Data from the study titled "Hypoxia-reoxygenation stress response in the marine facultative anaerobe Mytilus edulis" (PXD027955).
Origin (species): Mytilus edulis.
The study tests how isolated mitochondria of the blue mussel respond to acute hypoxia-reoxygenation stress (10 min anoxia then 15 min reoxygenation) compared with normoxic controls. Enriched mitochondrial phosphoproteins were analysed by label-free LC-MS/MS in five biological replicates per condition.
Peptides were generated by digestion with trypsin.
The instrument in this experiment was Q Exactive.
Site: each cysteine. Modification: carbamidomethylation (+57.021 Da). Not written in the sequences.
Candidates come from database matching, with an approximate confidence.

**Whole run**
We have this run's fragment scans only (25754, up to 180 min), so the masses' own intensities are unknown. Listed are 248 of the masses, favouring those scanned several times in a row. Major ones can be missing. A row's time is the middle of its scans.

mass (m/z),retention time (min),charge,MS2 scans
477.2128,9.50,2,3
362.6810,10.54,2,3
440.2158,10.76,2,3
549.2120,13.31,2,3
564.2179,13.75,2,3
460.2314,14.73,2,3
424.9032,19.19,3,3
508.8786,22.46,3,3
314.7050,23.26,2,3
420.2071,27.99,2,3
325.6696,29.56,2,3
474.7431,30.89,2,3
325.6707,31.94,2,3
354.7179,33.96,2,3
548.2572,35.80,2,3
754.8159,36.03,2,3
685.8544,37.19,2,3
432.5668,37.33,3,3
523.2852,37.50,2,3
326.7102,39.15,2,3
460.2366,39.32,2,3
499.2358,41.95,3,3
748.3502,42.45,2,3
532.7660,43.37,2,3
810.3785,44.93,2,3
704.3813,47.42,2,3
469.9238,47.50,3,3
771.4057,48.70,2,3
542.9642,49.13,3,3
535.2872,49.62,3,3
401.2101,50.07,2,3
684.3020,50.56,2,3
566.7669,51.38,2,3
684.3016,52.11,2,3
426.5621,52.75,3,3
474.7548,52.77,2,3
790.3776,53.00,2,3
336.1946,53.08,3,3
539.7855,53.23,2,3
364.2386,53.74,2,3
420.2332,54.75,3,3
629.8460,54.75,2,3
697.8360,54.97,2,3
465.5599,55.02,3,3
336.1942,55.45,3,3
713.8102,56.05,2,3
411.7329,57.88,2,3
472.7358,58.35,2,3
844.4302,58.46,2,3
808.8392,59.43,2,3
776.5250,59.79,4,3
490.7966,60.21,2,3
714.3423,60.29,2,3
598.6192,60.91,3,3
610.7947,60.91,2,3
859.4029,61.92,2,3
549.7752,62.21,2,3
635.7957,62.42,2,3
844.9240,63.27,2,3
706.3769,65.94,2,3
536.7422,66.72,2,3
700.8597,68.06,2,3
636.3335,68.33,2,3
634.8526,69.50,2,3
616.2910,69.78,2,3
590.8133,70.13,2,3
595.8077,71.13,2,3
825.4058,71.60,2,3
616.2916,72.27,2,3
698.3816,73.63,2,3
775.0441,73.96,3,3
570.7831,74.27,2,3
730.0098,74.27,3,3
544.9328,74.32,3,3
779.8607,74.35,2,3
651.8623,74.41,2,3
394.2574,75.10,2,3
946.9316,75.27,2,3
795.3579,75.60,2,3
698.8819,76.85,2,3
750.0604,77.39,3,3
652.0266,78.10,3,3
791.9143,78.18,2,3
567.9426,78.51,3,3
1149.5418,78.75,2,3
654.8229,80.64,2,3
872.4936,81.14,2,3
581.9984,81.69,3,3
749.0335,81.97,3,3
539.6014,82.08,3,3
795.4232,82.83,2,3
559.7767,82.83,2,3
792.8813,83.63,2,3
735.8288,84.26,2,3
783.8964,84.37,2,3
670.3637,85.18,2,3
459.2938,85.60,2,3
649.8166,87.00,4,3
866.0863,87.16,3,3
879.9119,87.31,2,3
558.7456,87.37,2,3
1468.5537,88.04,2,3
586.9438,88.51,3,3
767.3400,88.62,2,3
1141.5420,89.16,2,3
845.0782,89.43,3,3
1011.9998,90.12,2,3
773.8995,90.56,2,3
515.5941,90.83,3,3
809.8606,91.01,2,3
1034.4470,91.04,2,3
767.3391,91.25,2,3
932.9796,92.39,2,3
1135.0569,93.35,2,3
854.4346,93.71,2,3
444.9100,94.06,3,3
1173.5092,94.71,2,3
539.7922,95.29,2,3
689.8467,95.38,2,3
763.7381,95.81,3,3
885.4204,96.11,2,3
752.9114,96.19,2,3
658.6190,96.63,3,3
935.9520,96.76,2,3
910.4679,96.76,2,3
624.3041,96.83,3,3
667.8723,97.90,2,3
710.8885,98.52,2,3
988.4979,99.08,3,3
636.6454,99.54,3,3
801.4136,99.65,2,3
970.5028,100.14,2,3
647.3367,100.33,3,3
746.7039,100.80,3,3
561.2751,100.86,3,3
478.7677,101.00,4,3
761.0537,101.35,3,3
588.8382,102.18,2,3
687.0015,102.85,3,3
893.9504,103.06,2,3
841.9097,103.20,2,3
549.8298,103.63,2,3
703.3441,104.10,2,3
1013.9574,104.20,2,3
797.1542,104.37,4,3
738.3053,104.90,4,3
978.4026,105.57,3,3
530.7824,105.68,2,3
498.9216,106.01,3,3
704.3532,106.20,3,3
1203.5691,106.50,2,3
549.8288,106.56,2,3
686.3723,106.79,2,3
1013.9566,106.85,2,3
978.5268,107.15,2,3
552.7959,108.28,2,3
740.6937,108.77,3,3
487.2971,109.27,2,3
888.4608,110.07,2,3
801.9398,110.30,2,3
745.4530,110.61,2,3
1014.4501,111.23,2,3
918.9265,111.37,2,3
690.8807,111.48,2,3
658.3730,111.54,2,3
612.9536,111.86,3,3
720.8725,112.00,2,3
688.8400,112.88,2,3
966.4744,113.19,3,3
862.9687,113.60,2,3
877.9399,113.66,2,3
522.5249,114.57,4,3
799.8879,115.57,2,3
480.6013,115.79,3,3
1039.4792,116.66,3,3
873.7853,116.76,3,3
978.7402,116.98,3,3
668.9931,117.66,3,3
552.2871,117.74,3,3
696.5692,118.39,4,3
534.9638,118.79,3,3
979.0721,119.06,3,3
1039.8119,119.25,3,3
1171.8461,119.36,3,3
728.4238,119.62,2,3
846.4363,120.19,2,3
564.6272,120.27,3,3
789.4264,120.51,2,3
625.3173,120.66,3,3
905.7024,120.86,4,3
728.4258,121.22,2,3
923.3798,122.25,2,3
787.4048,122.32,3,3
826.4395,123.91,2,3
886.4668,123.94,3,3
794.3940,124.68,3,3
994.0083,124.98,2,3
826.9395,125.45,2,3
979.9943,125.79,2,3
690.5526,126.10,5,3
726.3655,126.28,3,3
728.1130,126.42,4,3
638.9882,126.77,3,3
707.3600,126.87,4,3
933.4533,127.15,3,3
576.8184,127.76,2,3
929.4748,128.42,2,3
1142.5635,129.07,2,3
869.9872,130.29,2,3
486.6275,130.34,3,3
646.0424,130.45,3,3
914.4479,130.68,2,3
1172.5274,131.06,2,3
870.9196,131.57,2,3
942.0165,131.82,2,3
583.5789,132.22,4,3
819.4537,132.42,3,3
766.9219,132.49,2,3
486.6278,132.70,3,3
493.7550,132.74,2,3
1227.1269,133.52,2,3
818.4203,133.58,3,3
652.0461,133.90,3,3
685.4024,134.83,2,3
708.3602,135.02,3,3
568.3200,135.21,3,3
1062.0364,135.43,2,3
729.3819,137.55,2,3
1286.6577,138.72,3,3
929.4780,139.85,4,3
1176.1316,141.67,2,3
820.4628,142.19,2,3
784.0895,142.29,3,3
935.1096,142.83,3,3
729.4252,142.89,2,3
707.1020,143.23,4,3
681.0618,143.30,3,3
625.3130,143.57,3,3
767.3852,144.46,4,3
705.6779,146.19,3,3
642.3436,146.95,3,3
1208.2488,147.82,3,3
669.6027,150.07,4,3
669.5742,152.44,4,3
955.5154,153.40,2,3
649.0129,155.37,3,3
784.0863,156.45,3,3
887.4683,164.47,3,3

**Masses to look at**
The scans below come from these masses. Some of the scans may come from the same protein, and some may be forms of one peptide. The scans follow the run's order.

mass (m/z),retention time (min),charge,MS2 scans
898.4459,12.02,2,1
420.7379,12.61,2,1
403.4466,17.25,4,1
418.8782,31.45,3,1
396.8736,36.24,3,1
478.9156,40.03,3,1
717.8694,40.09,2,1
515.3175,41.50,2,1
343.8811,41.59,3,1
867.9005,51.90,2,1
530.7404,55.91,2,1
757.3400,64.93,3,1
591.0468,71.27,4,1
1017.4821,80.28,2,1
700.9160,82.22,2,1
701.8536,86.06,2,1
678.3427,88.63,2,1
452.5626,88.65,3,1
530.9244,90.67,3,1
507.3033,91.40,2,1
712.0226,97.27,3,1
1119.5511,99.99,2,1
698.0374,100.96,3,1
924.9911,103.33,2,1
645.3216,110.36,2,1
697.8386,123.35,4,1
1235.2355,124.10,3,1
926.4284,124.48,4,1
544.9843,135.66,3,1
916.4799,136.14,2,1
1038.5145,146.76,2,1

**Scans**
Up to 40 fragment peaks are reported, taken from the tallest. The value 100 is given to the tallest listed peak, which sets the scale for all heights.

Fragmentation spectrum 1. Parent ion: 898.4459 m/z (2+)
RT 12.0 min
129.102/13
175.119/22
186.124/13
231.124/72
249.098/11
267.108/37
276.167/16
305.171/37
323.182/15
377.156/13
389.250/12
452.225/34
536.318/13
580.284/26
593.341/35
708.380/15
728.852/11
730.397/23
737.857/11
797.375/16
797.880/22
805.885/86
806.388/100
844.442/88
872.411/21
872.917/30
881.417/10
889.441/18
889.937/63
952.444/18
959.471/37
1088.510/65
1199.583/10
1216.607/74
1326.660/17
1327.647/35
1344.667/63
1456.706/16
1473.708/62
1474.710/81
Interpretation: GKHEQKEDNHGFITR
Posterior probability: 0.99
Peak annotations:
- 175.12: y1
- 276.17: y2
- 389.25: y3
- 536.32: y4
- 593.34: y5
- 730.40: y6
- 844.44: y7
- 959.47: y8
- 1088.51: y9
- 1216.61: y10
- 1344.67: y11
- 1473.71: y12
- 805.89: y13^2
- 186.12: b2
- 323.18: b3
- 452.23: b4
- 580.28: b5
- 708.38: b6
- 952.44: b8
- 1199.58: y10-NH3
- 1326.66: y11-H2O
- 1327.65: y11-NH3
- 797.38: y13-NH3^2
- 305.17: b3-H2O
- 889.44: prec-H2O^2
- 889.94: prec-NH3^2
- 249.10: internal HE-H2O
- 267.11: internal HE
- 797.88: y13-NH3^2 13C
- 806.39: y13^2 13C
- 1474.71: y12 13C

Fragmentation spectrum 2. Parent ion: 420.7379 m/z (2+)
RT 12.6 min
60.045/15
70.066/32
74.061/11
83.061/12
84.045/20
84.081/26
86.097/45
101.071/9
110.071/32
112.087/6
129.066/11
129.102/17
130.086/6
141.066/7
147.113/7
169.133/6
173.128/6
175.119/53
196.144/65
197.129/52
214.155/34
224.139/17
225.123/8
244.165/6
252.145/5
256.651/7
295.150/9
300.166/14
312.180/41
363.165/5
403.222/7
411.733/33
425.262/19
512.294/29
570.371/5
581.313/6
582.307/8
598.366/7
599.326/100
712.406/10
Interpretation: LQSSLHR
Posterior probability: 0.25
Other possibilities: LQSSIHR [0.25]; IQSSIHR [0.25]; anything else [0.25]
Leucine and isoleucine cannot be told apart here.
Peak annotations (first sequence):
- 175.12: y1
- 312.18: y2
- 425.26: y3
- 512.29: y4
- 256.65: y4^2
- 599.33: y5
- 300.17: y5^2
- 295.15: y2-NH3
- 581.31: y5-H2O
- 224.14: b2-H2O
- 225.12: b2-NH3
- 214.16: a2
- 411.73: prec-H2O^2
- 60.05: imm S
- 84.05: imm Q-NH3
- 86.10: imm L/I
- 101.07: imm Q
- 110.07: imm H
- 112.09: imm R-NH3

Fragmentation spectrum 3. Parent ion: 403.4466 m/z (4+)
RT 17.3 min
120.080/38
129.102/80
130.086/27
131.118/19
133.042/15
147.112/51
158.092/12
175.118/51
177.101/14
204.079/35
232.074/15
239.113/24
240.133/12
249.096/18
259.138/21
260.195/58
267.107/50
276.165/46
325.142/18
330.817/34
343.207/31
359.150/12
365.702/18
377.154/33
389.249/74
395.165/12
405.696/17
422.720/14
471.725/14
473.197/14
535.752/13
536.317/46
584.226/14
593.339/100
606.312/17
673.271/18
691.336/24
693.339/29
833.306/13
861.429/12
Compared with scan 1, this peptide measures about 185.12 Da lighter. Shared peaks include scan 1's y1, y2, y3, y4 and y5. Moved by the same mass: that scan's b4 to 267.11 (b2 here), b5 to 395.17 (b3 here).
Interpretation: HEQKEDNHGFITR
Posterior probability: 0.99
Peak annotations:
- 175.12: y1
- 276.17: y2
- 389.25: y3
- 536.32: y4
- 593.34: y5
- 365.70: y6^2
- 422.72: y7^2
- 267.11: b2
- 395.17: b3
- 158.09: y1-NH3
- 259.14: y2-NH3
- 471.73: y8-NH3^2
- 535.75: y9-H2O^2
- 249.10: b2-H2O
- 377.15: b3-H2O
- 239.11: a2
- 120.08: imm F

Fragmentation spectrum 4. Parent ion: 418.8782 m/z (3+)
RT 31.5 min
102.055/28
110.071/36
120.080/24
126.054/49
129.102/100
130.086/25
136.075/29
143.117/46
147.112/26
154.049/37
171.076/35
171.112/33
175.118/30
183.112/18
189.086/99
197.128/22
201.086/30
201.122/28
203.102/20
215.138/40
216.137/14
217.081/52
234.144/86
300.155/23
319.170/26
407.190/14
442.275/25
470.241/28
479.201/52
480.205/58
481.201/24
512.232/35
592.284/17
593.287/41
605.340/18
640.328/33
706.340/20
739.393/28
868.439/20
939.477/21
Interpretation: SEVAEVKYDSK
Posterior probability: 0.99
Peak annotations:
- 147.11: y1
- 234.14: y2
- 512.23: y4
- 640.33: y5
- 739.39: y6
- 868.44: y7
- 939.48: y8
- 470.24: y8^2
- 217.08: b2
- 129.10: y1-H2O
- 130.09: y1-NH3
- 189.09: a2
- 300.16: internal EVA
- 407.19: internal KYD
- 102.06: imm E
- 136.08: imm Y

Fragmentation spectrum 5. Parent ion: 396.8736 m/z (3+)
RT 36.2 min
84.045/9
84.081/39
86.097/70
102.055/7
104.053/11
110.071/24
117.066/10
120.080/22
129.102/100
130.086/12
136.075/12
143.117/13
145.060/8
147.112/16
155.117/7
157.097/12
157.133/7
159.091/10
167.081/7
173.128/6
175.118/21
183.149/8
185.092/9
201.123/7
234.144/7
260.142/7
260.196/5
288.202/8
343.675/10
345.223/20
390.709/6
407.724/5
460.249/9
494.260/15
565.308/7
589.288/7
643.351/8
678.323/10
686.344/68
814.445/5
Interpretation: SGVMKPEDGLR
Posterior probability: 0.99
Peak annotations:
- 175.12: y1
- 288.20: y2
- 345.22: y3
- 460.25: y4
- 589.29: y5
- 686.34: y6
- 343.68: y6^2
- 814.45: y7
- 407.72: y7^2
- 145.06: b2
- 117.07: a2
- 84.05: imm E-H2O
- 84.08: imm K-NH3
- 86.10: imm L/I
- 102.06: imm E
- 104.05: imm M

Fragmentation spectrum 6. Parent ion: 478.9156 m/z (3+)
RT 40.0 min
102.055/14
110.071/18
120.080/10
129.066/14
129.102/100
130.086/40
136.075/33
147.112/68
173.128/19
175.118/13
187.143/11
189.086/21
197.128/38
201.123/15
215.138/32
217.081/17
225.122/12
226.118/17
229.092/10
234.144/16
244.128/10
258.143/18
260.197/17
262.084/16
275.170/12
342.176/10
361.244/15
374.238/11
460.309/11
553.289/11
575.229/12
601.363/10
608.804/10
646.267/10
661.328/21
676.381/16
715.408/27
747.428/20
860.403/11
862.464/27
Interpretation: ISEDKDASEVTIK
Posterior probability: 0.99
Peak annotations:
- 147.11: y1
- 260.20: y2
- 361.24: y3
- 460.31: y4
- 676.38: y6
- 747.43: y7
- 862.46: y8
- 553.29: y10^2
- 661.33: y12^2
- 201.12: b2
- 129.10: y1-H2O
- 130.09: y1-NH3
- 608.80: y11-H2O^2
- 173.13: a2
- 102.06: imm E

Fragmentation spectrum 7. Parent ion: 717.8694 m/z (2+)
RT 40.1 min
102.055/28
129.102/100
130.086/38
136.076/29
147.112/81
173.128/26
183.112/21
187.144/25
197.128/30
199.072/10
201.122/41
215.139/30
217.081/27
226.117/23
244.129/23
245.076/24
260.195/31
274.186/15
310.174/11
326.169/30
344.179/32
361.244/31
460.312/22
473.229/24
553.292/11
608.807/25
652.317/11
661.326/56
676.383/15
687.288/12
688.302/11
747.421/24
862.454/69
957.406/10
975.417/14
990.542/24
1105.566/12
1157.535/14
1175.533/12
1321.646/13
The same neutral mass as scan 6, at another charge and at about the same time. Recurring here: scan 6's y2, y3, y4, y6, y7, y8, y10^2 and y12^2.
Interpretation: ISEDKDASEVTIK
Posterior probability: 0.99
Peak annotations:
- 147.11: y1
- 260.20: y2
- 361.24: y3
- 460.31: y4
- 676.38: y6
- 747.42: y7
- 862.45: y8
- 990.54: y9
- 1105.57: y10
- 553.29: y10^2
- 1321.65: y12
- 661.33: y12^2
- 201.12: b2
- 688.30: b6
- 975.42: b9
- 1175.53: b11
- 129.10: y1-H2O
- 130.09: y1-NH3
- 608.81: y11-H2O^2
- 652.32: y12-H2O^2
- 183.11: b2-H2O
- 957.41: b9-H2O
- 1157.54: b11-H2O
- 173.13: a2
- 187.14: internal TI-CO
- 197.13: internal TI-H2O
- 199.07: internal SE-H2O
- 215.14: internal TI
- 217.08: internal SE
- 244.13: internal DK
- 245.08: internal ED
- 102.06: imm E

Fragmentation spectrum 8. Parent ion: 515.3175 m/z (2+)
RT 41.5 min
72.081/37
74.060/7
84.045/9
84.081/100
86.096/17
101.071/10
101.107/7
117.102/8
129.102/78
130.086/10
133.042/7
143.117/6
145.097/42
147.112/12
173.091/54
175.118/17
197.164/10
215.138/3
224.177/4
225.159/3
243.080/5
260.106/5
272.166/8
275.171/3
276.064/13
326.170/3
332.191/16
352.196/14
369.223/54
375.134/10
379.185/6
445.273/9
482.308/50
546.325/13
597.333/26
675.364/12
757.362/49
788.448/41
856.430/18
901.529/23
Interpretation: KLLETLGQK
Posterior probability: 0.99
Peak annotations:
- 147.11: y1
- 275.17: y2
- 332.19: y3
- 445.27: y4
- 546.33: y5
- 675.36: y6
- 788.45: y7
- 901.53: y8
- 129.10: y1-H2O
- 130.09: y1-NH3
- 224.18: b2-H2O
- 225.16: b2-NH3
- 101.11: a1
- 74.06: imm T
- 84.05: imm E-H2O
- 84.08: imm K-NH3
- 86.10: imm L/I
- 101.07: imm Q
Further peaks fit a co-eluting peptide: TAVCDIPPR (2+), giving b2 173.09, y1 175.12, y3 369.22, y4 482.31, y5 597.33, y6 757.36, y7 856.43

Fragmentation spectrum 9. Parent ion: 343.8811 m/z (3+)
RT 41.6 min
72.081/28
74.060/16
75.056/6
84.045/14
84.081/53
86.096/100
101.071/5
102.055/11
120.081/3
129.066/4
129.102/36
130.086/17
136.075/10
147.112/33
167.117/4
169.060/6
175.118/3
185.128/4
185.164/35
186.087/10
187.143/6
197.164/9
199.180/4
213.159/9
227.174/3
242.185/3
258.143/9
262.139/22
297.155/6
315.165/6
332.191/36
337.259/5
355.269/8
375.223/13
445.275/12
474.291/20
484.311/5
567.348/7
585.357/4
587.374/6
The same neutral mass as scan 8, in a different charge state and at about the same time. Shared peaks include scan 8's y1, y3 and y4.
Interpretation: KLLETLGQK
Posterior probability: 0.99
Peak annotations:
- 147.11: y1
- 74.06: y1^2
- 332.19: y3
- 445.28: y4
- 242.19: b2
- 355.27: b3
- 484.31: b4
- 585.36: b5
- 129.10: y1-H2O
- 130.09: y1-NH3
- 258.14: y2-NH3
- 315.17: y3-NH3
- 337.26: b3-H2O
- 567.35: b5-H2O
- 186.09: internal GQ
- 199.18: internal LL-CO
- 227.17: internal LL
- 84.05: imm E-H2O
- 84.08: imm K-NH3
- 86.10: imm L/I
- 101.07: imm Q
- 102.06: imm E

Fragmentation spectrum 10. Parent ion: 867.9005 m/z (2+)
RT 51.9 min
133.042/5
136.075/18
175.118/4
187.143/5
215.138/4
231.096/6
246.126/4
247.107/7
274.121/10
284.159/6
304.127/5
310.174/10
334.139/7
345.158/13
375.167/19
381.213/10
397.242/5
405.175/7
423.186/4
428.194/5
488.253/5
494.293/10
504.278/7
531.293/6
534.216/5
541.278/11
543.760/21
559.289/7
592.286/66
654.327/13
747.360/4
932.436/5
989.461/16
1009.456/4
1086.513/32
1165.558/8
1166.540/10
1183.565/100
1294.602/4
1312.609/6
Interpretation: ASYTEPPGGQNESLER
Posterior probability: 0.99
Peak annotations:
- 175.12: y1
- 504.28: y4
- 747.36: y6
- 932.44: y8
- 989.46: y9
- 1086.51: y10
- 543.76: y10^2
- 1183.57: y11
- 592.29: y11^2
- 1312.61: y12
- 423.19: b4
- 1165.56: y11-H2O
- 1166.54: y11-NH3
- 1294.60: y12-H2O
- 304.13: b3-H2O
- 405.18: b4-H2O
- 534.22: b5-H2O
- 231.10: internal TE
- 136.08: imm Y

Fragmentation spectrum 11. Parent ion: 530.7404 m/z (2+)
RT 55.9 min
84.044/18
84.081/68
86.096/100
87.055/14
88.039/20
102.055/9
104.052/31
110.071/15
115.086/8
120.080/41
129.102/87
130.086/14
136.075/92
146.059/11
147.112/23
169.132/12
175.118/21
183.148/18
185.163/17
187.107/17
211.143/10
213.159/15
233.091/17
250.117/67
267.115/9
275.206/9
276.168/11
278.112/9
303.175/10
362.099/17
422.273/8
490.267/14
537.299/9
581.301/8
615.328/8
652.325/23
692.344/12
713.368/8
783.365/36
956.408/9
Interpretation: NYMDDFKK
Posterior probability: 0.99
Peak annotations:
- 147.11: y1
- 275.21: y2
- 422.27: y3
- 537.30: y4
- 652.33: y5
- 783.37: y6
- 278.11: b2
- 129.10: y1-H2O
- 130.09: y1-NH3
- 87.06: a1
- 250.12: a2
- 362.10: internal MDD
- 84.08: imm K-NH3
- 88.04: imm D
- 104.05: imm M
- 120.08: imm F
- 136.08: imm Y

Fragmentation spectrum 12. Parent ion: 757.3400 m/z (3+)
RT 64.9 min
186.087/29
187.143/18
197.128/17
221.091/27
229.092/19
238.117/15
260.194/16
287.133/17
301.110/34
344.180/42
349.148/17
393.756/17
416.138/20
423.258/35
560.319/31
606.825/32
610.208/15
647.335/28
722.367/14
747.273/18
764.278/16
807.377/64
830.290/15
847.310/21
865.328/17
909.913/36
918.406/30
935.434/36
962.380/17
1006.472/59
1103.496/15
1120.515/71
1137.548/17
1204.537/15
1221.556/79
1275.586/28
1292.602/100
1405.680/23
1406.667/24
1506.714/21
Interpretation: YGQDDGQTLATNAQCSHYLK
Posterior probability: 0.99
Peak annotations:
- 260.19: y2
- 423.26: y3
- 560.32: y4
- 807.38: y6
- 935.43: y7
- 1006.47: y8
- 1120.52: y9
- 1221.56: y10
- 1292.60: y11
- 1405.68: y12
- 1506.71: y13
- 221.09: b2
- 349.15: b3
- 764.28: b7
- 865.33: b8
- 918.41: y7-NH3
- 1103.50: y9-NH3
- 1204.54: y10-NH3
- 847.31: b8-H2O
- 186.09: internal GQ
- 287.13: internal GQT
- 301.11: internal GQD
- 416.14: internal GQDD

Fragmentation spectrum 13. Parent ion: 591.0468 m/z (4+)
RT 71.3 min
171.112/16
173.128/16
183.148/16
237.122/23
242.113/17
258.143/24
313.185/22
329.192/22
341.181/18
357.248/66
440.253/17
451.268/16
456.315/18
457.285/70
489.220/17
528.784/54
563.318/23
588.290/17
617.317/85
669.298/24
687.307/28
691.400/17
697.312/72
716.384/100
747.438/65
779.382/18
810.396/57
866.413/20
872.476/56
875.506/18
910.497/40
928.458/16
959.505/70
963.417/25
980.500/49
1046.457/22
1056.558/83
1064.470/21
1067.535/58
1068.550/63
Interpretation: AAVYADHTVFETPSGVVCPGRK
Posterior probability: 0.90
Peak annotations:
- 457.29: y4
- 617.32: y5
- 716.38: y6
- 872.48: y8
- 959.51: y9
- 1056.56: y10
- 528.78: y10^2
- 242.11: internal PSG
- 341.18: internal PSGV
Further peaks fit a co-eluting peptide: ISGLIYEETR (2+), giving b3 258.14, y5 697.31, y6 810.40, y8 980.50, y9 1067.54

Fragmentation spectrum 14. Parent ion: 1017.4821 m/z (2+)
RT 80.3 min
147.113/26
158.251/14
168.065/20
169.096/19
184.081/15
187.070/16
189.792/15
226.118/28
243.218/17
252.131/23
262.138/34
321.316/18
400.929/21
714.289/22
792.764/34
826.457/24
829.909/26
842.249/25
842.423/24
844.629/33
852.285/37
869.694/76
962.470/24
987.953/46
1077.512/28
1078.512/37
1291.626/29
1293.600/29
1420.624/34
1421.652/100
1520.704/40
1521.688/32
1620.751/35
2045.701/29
Interpretation: STGPATVEDVDDSSNLAIDK
Posterior probability: 0.90
Peak annotations:
- 147.11: y1
- 262.14: y2
- 962.47: y9
- 1077.51: y10
- 1291.63: y12
- 1420.62: y13
- 1620.75: y15
- 226.12: internal GPA
- 1078.51: y10 13C

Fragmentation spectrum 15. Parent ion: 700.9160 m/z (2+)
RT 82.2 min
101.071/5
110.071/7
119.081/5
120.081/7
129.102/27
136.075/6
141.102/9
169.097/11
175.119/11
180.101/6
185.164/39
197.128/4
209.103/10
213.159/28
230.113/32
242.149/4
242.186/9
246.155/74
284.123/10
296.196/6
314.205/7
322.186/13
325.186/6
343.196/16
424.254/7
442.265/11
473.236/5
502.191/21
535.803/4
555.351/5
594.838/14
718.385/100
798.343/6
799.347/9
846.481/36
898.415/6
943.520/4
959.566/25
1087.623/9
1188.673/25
Interpretation: VITQLKPFLDAR
Posterior probability: 0.99
Peak annotations:
- 175.12: y1
- 246.16: y2
- 718.39: y6
- 846.48: y7
- 959.57: y8
- 1087.62: y9
- 1188.67: y10
- 594.84: y10^2
- 213.16: b2
- 314.21: b3
- 442.27: b4
- 555.35: b5
- 535.80: y9-NH3^2
- 296.20: b3-H2O
- 424.25: b4-H2O
- 185.16: a2
- 230.11: internal TQ
- 242.15: internal QL
- 242.19: internal LK
- 325.19: internal ITQ-H2O
- 343.20: internal ITQ
- 473.24: internal PFLD
- 101.07: imm Q
- 120.08: imm F

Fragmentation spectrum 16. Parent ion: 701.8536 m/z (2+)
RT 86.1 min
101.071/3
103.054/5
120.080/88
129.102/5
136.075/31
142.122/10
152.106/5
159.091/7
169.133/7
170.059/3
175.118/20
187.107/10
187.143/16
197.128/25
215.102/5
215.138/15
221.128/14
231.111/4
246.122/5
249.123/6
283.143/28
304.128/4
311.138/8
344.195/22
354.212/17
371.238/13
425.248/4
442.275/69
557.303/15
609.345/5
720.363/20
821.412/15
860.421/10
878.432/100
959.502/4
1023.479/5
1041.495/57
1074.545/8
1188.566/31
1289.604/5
Interpretation: LTFYGTYDAPVR
Posterior probability: 0.99
Peak annotations:
- 175.12: y1
- 371.24: y3
- 442.28: y4
- 557.30: y5
- 720.36: y6
- 821.41: y7
- 878.43: y8
- 1041.50: y9
- 1188.57: y10
- 1289.60: y11
- 215.14: b2
- 354.21: y3-NH3
- 425.25: y4-NH3
- 860.42: y8-H2O
- 1023.48: y9-H2O
- 197.13: b2-H2O
- 344.20: b3-H2O
- 187.14: a2
- 221.13: internal TF-CO
- 231.11: internal TF-H2O
- 249.12: internal TF
- 283.14: internal FY-CO
- 311.14: internal FY
- 120.08: imm F
- 136.08: imm Y

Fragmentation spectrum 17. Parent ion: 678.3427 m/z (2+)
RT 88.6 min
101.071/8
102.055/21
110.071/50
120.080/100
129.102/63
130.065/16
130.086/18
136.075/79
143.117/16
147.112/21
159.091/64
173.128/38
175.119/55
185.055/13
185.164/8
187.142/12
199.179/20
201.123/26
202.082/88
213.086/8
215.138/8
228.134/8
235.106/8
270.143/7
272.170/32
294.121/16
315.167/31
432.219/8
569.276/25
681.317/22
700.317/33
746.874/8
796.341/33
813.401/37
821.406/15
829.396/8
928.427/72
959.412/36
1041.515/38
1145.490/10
Interpretation: SNLLDIMHQER
Posterior probability: 0.99
Peak annotations:
- 175.12: y1
- 432.22: y3
- 569.28: y4
- 700.32: y5
- 813.40: y6
- 928.43: y7
- 1041.52: y8
- 202.08: b2
- 315.17: b3
- 185.06: b2-NH3
- 101.07: imm Q
- 102.06: imm E
- 110.07: imm H

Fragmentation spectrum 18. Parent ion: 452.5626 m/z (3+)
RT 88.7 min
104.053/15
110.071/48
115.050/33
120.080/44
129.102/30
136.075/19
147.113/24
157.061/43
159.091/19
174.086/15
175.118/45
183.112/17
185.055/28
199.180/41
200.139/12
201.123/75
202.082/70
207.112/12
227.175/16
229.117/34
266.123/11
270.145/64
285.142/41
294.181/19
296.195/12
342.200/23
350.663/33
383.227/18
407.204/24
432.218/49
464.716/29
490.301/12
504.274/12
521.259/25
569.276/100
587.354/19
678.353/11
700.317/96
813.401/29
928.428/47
Same neutral mass as scan 17, in a different charge state and at about the same time. Shared peaks include scan 17's b2, y1, y3, y4, y5, y6 and y7.
Interpretation: SNLLDIMHQER
Posterior probability: 0.99
Peak annotations:
- 175.12: y1
- 432.22: y3
- 569.28: y4
- 285.14: y4^2
- 700.32: y5
- 350.66: y5^2
- 813.40: y6
- 407.20: y6^2
- 928.43: y7
- 464.72: y7^2
- 521.26: y8^2
- 202.08: b2
- 185.06: b2-NH3
- 174.09: a2
- 199.18: internal LL-CO
- 201.12: internal LD-CO
- 227.18: internal LL
- 229.12: internal LD
- 266.12: internal HQ
- 342.20: internal LLD
- 104.05: imm M
- 110.07: imm H

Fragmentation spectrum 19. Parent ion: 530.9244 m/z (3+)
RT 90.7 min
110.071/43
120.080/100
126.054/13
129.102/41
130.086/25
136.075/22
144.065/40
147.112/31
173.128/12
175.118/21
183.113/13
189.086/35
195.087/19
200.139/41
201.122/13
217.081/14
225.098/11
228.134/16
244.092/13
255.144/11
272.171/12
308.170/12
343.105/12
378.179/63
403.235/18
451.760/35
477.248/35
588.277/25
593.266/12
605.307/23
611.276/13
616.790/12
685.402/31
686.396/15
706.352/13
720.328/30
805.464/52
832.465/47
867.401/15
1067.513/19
Interpretation: DTLGHSLFDQVCAK
Posterior probability: 0.99
Peak annotations:
- 147.11: y1
- 378.18: y3
- 477.25: y4
- 605.31: y5
- 720.33: y6
- 867.40: y7
- 1067.51: y9
- 217.08: b2
- 611.28: b6
- 129.10: y1-H2O
- 130.09: y1-NH3
- 200.14: y2-H2O
- 201.12: y2-NH3
- 588.28: y5-NH3
- 593.27: b6-H2O
- 706.35: b7-H2O
- 189.09: a2
- 195.09: internal GH
- 225.10: internal HS
- 228.13: internal QV
- 244.09: internal DQ
- 308.17: internal LGH
- 110.07: imm H
- 120.08: imm F

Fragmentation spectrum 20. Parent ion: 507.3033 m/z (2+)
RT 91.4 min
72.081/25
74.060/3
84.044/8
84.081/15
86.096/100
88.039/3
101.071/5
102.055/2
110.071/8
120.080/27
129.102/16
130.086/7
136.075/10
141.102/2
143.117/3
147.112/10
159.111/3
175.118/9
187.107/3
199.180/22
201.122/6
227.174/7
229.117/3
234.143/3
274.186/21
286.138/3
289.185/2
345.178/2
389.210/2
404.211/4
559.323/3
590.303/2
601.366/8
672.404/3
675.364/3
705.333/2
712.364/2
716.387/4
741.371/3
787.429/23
Interpretation: IIADVLDVR
Posterior probability: 0.99
Peak annotations:
- 175.12: y1
- 274.19: y2
- 389.21: y3
- 601.37: y5
- 716.39: y6
- 787.43: y7
- 227.17: b2
- 199.18: a2
- 201.12: internal LD-CO
- 229.12: internal LD
- 286.14: internal ADV
- 72.08: imm V
- 86.10: imm L/I
- 88.04: imm D

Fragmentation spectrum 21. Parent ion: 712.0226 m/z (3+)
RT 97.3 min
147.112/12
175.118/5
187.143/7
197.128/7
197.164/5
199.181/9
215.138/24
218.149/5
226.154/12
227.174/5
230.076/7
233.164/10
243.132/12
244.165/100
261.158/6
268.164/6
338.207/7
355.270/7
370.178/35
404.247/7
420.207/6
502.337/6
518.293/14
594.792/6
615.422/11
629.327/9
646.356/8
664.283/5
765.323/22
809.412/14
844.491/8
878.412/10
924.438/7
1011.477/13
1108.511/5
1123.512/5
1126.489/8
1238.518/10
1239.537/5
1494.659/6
Interpretation: KIIFIDNYDSDYQNSGLK at M+1
Posterior probability: 0.90
Peak annotations:
- 147.11: y1
- 404.25: y4
- 518.29: y5
- 646.36: y6
- 809.41: y7
- 924.44: y8
- 1011.48: y9
- 1126.49: y10
- 355.27: b3
- 502.34: b4
- 615.42: b5
- 844.49: b7
- 629.33: y6-NH3

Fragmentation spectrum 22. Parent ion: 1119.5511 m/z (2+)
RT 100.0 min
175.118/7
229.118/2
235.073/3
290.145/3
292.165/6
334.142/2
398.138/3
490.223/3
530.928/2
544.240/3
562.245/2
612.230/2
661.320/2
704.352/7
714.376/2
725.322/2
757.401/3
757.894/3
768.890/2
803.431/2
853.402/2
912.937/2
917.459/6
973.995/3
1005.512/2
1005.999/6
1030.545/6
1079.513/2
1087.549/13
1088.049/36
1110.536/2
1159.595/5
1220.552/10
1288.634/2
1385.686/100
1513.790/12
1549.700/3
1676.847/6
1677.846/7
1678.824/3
Interpretation: LDVSM[Oxidation]YKPEELNVTIAEDR
Posterior probability: 0.99
Peak annotations:
- 175.12: y1
- 290.15: y2
- 490.22: y4
- 704.35: y6
- 803.43: y7
- 917.46: y8
- 1030.55: y9
- 1159.60: y10
- 1288.63: y11
- 1385.69: y12
- 1513.79: y13
- 757.40: y13^2
- 1676.85: y14
- 1005.51: y17^2
- 229.12: b2
- 562.25: b5
- 725.32: b6
- 853.40: b7
- 1079.51: b9
- 661.32: b11^2
- 544.24: b5-H2O
- 1087.55: prec-CH4SO^2
- 1110.54: prec-H2O^2
- 235.07: internal SM[Oxidation]
- 292.17: internal YK
- 334.14: internal VSM[Oxidation]
- 398.14: internal SM[Oxidation]Y
- 1677.85: y14 13C

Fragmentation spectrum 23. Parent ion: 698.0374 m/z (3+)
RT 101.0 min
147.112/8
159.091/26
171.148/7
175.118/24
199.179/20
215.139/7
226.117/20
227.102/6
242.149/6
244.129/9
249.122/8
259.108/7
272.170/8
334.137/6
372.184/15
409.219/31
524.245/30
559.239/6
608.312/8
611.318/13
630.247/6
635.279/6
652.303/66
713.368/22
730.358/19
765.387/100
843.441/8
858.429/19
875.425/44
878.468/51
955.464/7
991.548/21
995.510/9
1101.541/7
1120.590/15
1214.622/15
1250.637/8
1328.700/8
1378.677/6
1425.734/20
Interpretation: N[Deamidated]KQLTKEEELLLQDFSR
Posterior probability: 0.50
Other possibilities: anything else [0.50]
Peak annotations:
- 175.12: y1
- 409.22: y3
- 524.25: y4
- 652.30: y5
- 765.39: y6
- 878.47: y7
- 991.55: y8
- 1120.59: y9
- 1378.68: y11
- 244.13: b2
- 372.18: b3
- 1101.54: b9
- 1214.62: b10
- 635.28: y5-NH3
- 226.12: b2-H2O
- 227.10: b2-NH3
- 955.46: b8-NH3
- 215.14: internal LT
- 242.15: internal QL

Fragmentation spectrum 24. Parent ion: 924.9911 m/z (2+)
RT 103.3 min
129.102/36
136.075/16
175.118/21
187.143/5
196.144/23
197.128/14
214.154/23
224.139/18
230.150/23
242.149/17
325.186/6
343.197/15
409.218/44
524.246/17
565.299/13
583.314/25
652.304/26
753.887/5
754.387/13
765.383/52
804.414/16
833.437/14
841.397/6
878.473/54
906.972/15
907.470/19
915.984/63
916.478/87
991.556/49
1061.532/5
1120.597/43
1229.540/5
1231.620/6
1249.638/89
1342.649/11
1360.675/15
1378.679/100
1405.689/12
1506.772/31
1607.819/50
Interpretation: QLTKEEELLLQDFSR
Posterior probability: 0.99
Peak annotations:
- 175.12: y1
- 409.22: y3
- 524.25: y4
- 652.30: y5
- 765.38: y6
- 878.47: y7
- 991.56: y8
- 1120.60: y9
- 1249.64: y10
- 1378.68: y11
- 1506.77: y12
- 753.89: y12^2
- 1607.82: y13
- 804.41: y13^2
- 242.15: b2
- 343.20: b3
- 1231.62: y10-H2O
- 1360.68: y11-H2O
- 224.14: b2-H2O
- 325.19: b3-H2O
- 841.40: b7-NH3
- 214.15: a2
- 915.98: prec-H2O^2
- 916.48: prec-NH3^2
- 230.15: internal TK

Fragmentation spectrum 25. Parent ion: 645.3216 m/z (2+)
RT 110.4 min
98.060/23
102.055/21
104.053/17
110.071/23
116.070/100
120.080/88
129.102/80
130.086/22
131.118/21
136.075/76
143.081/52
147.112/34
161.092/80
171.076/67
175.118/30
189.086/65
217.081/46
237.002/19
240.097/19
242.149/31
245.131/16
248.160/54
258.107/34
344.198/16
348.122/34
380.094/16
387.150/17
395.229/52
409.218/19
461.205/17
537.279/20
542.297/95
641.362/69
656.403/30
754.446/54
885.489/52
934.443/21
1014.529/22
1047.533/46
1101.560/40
Interpretation: STSEMLVFFTK
Posterior probability: 0.90
Peak annotations:
- 147.11: y1
- 248.16: y2
- 395.23: y3
- 542.30: y4
- 641.36: y5
- 754.45: y6
- 885.49: y7
- 1014.53: y8
- 1101.56: y9
- 189.09: b2
- 129.10: y1-H2O
- 130.09: y1-NH3
- 171.08: b2-H2O
- 258.11: b3-H2O
- 387.15: b4-H2O
- 161.09: a2
- 217.08: internal SE
- 245.13: internal ML
- 344.20: internal MLV
- 348.12: internal SEM
- 461.21: internal SEML
- 102.06: imm E
- 104.05: imm M
- 120.08: imm F

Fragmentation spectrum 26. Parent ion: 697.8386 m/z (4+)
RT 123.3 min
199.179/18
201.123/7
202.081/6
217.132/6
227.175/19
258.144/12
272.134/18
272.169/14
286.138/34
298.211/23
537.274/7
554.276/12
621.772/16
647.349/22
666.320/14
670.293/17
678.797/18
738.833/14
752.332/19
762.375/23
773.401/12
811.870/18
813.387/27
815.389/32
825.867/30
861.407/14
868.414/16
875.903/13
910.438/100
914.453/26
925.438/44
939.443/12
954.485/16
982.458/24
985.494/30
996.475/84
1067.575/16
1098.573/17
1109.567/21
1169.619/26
Interpretation: RDPWDSVRN[Deamidated]DNFFVKPFESQFR at M+1
Posterior probability: 0.90
Peak annotations:
- 537.27: y4
- 666.32: y5
- 813.39: y6
- 910.44: y7
- 773.40: y12^2
- 554.28: y13^3
- 272.13: b2
- 670.29: b5
- 621.77: b10^2
- 678.80: b11^2
- 752.33: b12^2
- 825.87: b13^2
- 939.44: b15^2

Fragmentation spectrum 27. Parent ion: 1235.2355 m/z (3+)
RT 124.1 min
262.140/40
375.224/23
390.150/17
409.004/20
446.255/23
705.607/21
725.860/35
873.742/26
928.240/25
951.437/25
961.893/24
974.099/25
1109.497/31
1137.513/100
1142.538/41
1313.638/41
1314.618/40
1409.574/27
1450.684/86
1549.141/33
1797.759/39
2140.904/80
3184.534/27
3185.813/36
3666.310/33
Interpretation: YDFRPSGQWPYGNNDAAAEIHDFNTGVAYAIDK at M+1
Posterior probability: 0.90
Peak annotations:
- 262.14: y2
- 375.22: y3
- 446.26: y4
- 1313.64: y12
- 1450.68: y13
- 725.86: y13^2
- 951.44: b8
- 1137.51: b9
- 1797.76: b15

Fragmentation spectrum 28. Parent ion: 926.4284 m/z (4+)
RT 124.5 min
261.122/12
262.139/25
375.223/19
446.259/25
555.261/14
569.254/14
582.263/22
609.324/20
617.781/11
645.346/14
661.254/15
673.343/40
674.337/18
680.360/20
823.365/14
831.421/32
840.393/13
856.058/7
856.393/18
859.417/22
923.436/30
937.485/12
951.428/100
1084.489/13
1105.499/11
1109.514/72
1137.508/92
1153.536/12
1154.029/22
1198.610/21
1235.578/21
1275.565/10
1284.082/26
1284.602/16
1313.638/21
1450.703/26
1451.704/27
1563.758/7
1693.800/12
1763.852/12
Interpretation: YDFRPSGQWPYGNNDAAAEIHDFNTGVAYAIDK
Posterior probability: 0.99
Peak annotations:
- 262.14: y2
- 375.22: y3
- 446.26: y4
- 609.32: y5
- 680.36: y6
- 937.49: y9
- 1198.61: y11
- 1313.64: y12
- 1450.70: y13
- 1563.76: y14
- 1763.85: y16
- 674.34: y19^3
- 1153.54: y22^2
- 856.06: y24^3
- 582.26: b4
- 823.37: b7
- 951.43: b8
- 1137.51: b9
- 569.25: b9^2
- 617.78: b10^2
- 923.44: a8
- 1109.51: a9
- 261.12: internal PY
- 661.25: internal PYGNND
- 856.39: y24^3 13C
- 1154.03: y22^2 13C
- 1451.70: y13 13C

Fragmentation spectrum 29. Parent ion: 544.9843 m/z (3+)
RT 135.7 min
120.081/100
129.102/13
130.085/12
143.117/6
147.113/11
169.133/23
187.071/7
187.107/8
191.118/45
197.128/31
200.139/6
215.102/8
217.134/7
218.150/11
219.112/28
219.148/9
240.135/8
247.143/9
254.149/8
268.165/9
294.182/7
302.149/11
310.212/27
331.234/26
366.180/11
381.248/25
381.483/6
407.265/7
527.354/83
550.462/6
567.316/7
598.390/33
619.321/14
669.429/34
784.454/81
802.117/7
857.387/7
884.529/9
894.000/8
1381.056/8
Interpretation: AFFVATLVDAAPVLAK
Posterior probability: 0.99
Peak annotations:
- 147.11: y1
- 218.15: y2
- 331.23: y3
- 527.35: y5
- 598.39: y6
- 669.43: y7
- 784.45: y8
- 219.11: b2
- 366.18: b3
- 129.10: y1-H2O
- 130.09: y1-NH3
- 200.14: y2-H2O
- 619.32: b6-H2O
- 191.12: a2
- 169.13: internal PV-CO
- 187.07: internal DA
- 187.11: internal VD-CO
- 197.13: internal PV
- 215.10: internal VD
- 219.15: internal FV-CO
- 240.14: internal AAP
- 247.14: internal FV
- 268.17: internal APV
- 310.21: internal PVL
- 381.25: internal APVL
- 120.08: imm F

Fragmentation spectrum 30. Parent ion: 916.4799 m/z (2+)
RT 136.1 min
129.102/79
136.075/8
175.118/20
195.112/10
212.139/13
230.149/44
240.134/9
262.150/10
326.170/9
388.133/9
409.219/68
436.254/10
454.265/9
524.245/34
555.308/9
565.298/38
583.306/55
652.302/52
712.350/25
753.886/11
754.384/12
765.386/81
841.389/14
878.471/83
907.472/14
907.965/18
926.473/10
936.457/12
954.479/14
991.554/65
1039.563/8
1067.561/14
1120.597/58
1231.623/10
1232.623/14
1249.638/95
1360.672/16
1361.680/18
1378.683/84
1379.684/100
Relative to scan 24, this peptide measures about 17.02 Da lighter. Shared peaks include scan 24's y5, y6, y7, y8, y9, y10, y11 and y12^2. Shifted by that mass: that scan's b3 to 326.17.
Interpretation: [Gln->pyro-Glu]-QLTKEEELLLQDFSR
Posterior probability: 0.99
Peak annotations:
- 175.12: y1
- 262.15: y2
- 409.22: y3
- 524.25: y4
- 652.30: y5
- 765.39: y6
- 878.47: y7
- 991.55: y8
- 1120.60: y9
- 1249.64: y10
- 1378.68: y11
- 753.89: y12^2
- 326.17: b3
- 454.27: b4
- 583.31: b5
- 712.35: b6
- 841.39: b7
- 954.48: b8
- 1067.56: b9
- 1231.62: y10-H2O
- 1232.62: y10-NH3
- 1360.67: y11-H2O
- 436.25: b4-H2O
- 565.30: b5-H2O
- 936.46: b8-H2O
- 555.31: a5
- 1039.56: a9
- 907.47: prec-H2O^2
- 907.97: prec-NH3^2
- 212.14: internal TK-H2O
- 230.15: internal TK
- 388.13: internal EEE
- 754.38: y12^2 13C
- 1361.68: y11-H2O 13C
- 1379.68: y11 13C

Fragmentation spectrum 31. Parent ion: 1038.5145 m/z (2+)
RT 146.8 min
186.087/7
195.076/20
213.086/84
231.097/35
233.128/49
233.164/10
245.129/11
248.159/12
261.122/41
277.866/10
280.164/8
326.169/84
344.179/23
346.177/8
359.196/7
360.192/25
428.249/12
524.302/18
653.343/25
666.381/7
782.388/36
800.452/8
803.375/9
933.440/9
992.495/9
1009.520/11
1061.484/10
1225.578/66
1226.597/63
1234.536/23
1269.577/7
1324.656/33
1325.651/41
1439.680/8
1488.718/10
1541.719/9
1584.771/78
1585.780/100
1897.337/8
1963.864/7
Interpretation: ETLFPYVSENIEEYLTK at M+1
Posterior probability: 0.99
Peak annotations:
- 248.16: y2
- 524.30: y4
- 653.34: y5
- 782.39: y6
- 1009.52: y8
- 1225.58: y10
- 1324.66: y11
- 1584.77: y13
- 231.10: b2
- 344.18: b3
- 992.50: y8-NH3
- 213.09: b2-H2O
- 326.17: b3-H2O
- 233.13: internal PY-CO
- 245.13: internal FP
- 261.12: internal PY
- 360.19: internal PYV
- 1325.65: y11 13C
- 1585.78: y13 13C

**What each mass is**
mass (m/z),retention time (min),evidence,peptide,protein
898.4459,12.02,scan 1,GKHEQKEDNHGFITR,CRYAB (A0A8S3VBZ7)
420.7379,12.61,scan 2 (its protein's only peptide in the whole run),LQSSLHR (I or L uncertain),EGF-like domain-containing protein (A0A8S3QPQ7) (rests on one peptide)
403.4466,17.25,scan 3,HEQKEDNHGFITR,CRYAB (A0A8S3VBZ7)
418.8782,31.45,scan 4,SEVAEVKYDSK,CRYAB (A0A8S3VBZ7)
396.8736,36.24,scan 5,SGVMKPEDGLR,EPS8 (A0A8S3PRT9)
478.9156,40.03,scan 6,ISEDKDASEVTIK,Hepatocyte growth factor receptor (A0A8S3PRS7)
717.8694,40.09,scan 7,ISEDKDASEVTIK,Hepatocyte growth factor receptor (A0A8S3PRS7)
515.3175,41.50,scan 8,KLLETLGQK,UspA domain-containing protein (A0A8S3QIJ9)
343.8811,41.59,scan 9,KLLETLGQK,UspA domain-containing protein (A0A8S3QIJ9)
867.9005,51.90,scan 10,ASYTEPPGGQNESLER,EPS8 (A0A8S3PRT9)
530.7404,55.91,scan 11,NYMDDFKK,Apple domain-containing protein (A0A8S3UQX7)
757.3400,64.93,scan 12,YGQDDGQTLATNAQCSHYLK,Apple domain-containing protein (A0A8S3UQX7)
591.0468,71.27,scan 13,AAVYADHTVFETPSGVVCPGRK,Apple domain-containing protein (A0A8S3UQX7)
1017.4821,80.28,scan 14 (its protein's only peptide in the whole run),STGPATVEDVDDSSNLAIDK,GIPC (A0A8S3ST22) (rests on one peptide)
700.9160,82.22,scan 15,VITQLKPFLDAR,COL6A (A0A8S3UXN4)
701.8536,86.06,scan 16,LTFYGTYDAPVR,Apple domain-containing protein (A0A8S3UQX7)
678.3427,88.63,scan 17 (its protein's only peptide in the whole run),SNLLDIMHQER,VMP1 (A0A8S3RAM0) (rests on one peptide)
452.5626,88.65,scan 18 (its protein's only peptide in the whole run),SNLLDIMHQER,VMP1 (A0A8S3RAM0) (rests on one peptide)
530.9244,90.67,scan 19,DTLGHSLFDQVCAK,FERM domain-containing protein (A0A8S3VI75)
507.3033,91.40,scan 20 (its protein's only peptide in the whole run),IIADVLDVR,Uncharacterized protein KIAA0930 homolog (A0A8S3S9J9) (rests on one peptide)
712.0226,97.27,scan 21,KIIFIDNYDSDYQNSGLK at M+1,H5p (J9QWJ4)
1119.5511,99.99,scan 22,LDVSM[Oxidation]YKPEELNVTIAEDR,CRYAB (A0A8S3VBZ7)
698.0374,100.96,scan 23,N[Deamidated]KQLTKEEELLLQDFSR (uncertain),"Translocon-associated protein subunit gamma (A0A8S3Q549), if the peptide is right"
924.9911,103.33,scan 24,QLTKEEELLLQDFSR,Translocon-associated protein subunit gamma (A0A8S3Q549)
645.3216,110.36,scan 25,STSEMLVFFTK,COL6A (A0A8S3UXN4)
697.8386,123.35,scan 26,RDPWDSVRN[Deamidated]DNFFVKPFESQFR at M+1,CRYAB (A0A8S3VBZ7)
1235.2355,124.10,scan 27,YDFRPSGQWPYGNNDAAAEIHDFNTGVAYAIDK at M+1,Apple domain-containing protein (A0A8S3UQX7)
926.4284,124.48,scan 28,YDFRPSGQWPYGNNDAAAEIHDFNTGVAYAIDK,Apple domain-containing protein (A0A8S3UQX7)
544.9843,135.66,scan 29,AFFVATLVDAAPVLAK,Apple domain-containing protein (A0A8S3UQX7)
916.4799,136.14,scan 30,[Gln->pyro-Glu]-QLTKEEELLLQDFSR,Translocon-associated protein subunit gamma (A0A8S3Q549)
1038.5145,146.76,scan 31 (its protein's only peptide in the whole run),ETLFPYVSENIEEYLTK at M+1,Enolase-phosphatase E1 (A0A8S3UGB7) (rests on one peptide)

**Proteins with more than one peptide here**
- Scans 1, 3, 4, 22 and 26: 5 peptides of CRYAB (MEDL_63267, A0A8S3VBZ7). These scans cover residues 34-55, 87-97, 103-121 and 126-140 of its 208 residues.
- Scans 5 and 10: 2 peptides of EPS8 (MEDL_2299, A0A8S3PRT9). These scans cover residues 89-99 and 718-733 of its 764 residues.
- Scans 11, 12, 13, 16, 27, 28 and 29: 6 peptides of Apple domain-containing protein (MEDL_58046, A0A8S3UQX7). These scans cover residues 61-82, 122-154, 308-319, 356-371, 426-445 and 667-674 of its 823 residues.
- Scans 15 and 25: 2 peptides of COL6A (MEDL_61672, A0A8S3UXN4). These scans cover residues 422-444 of its 2657 residues.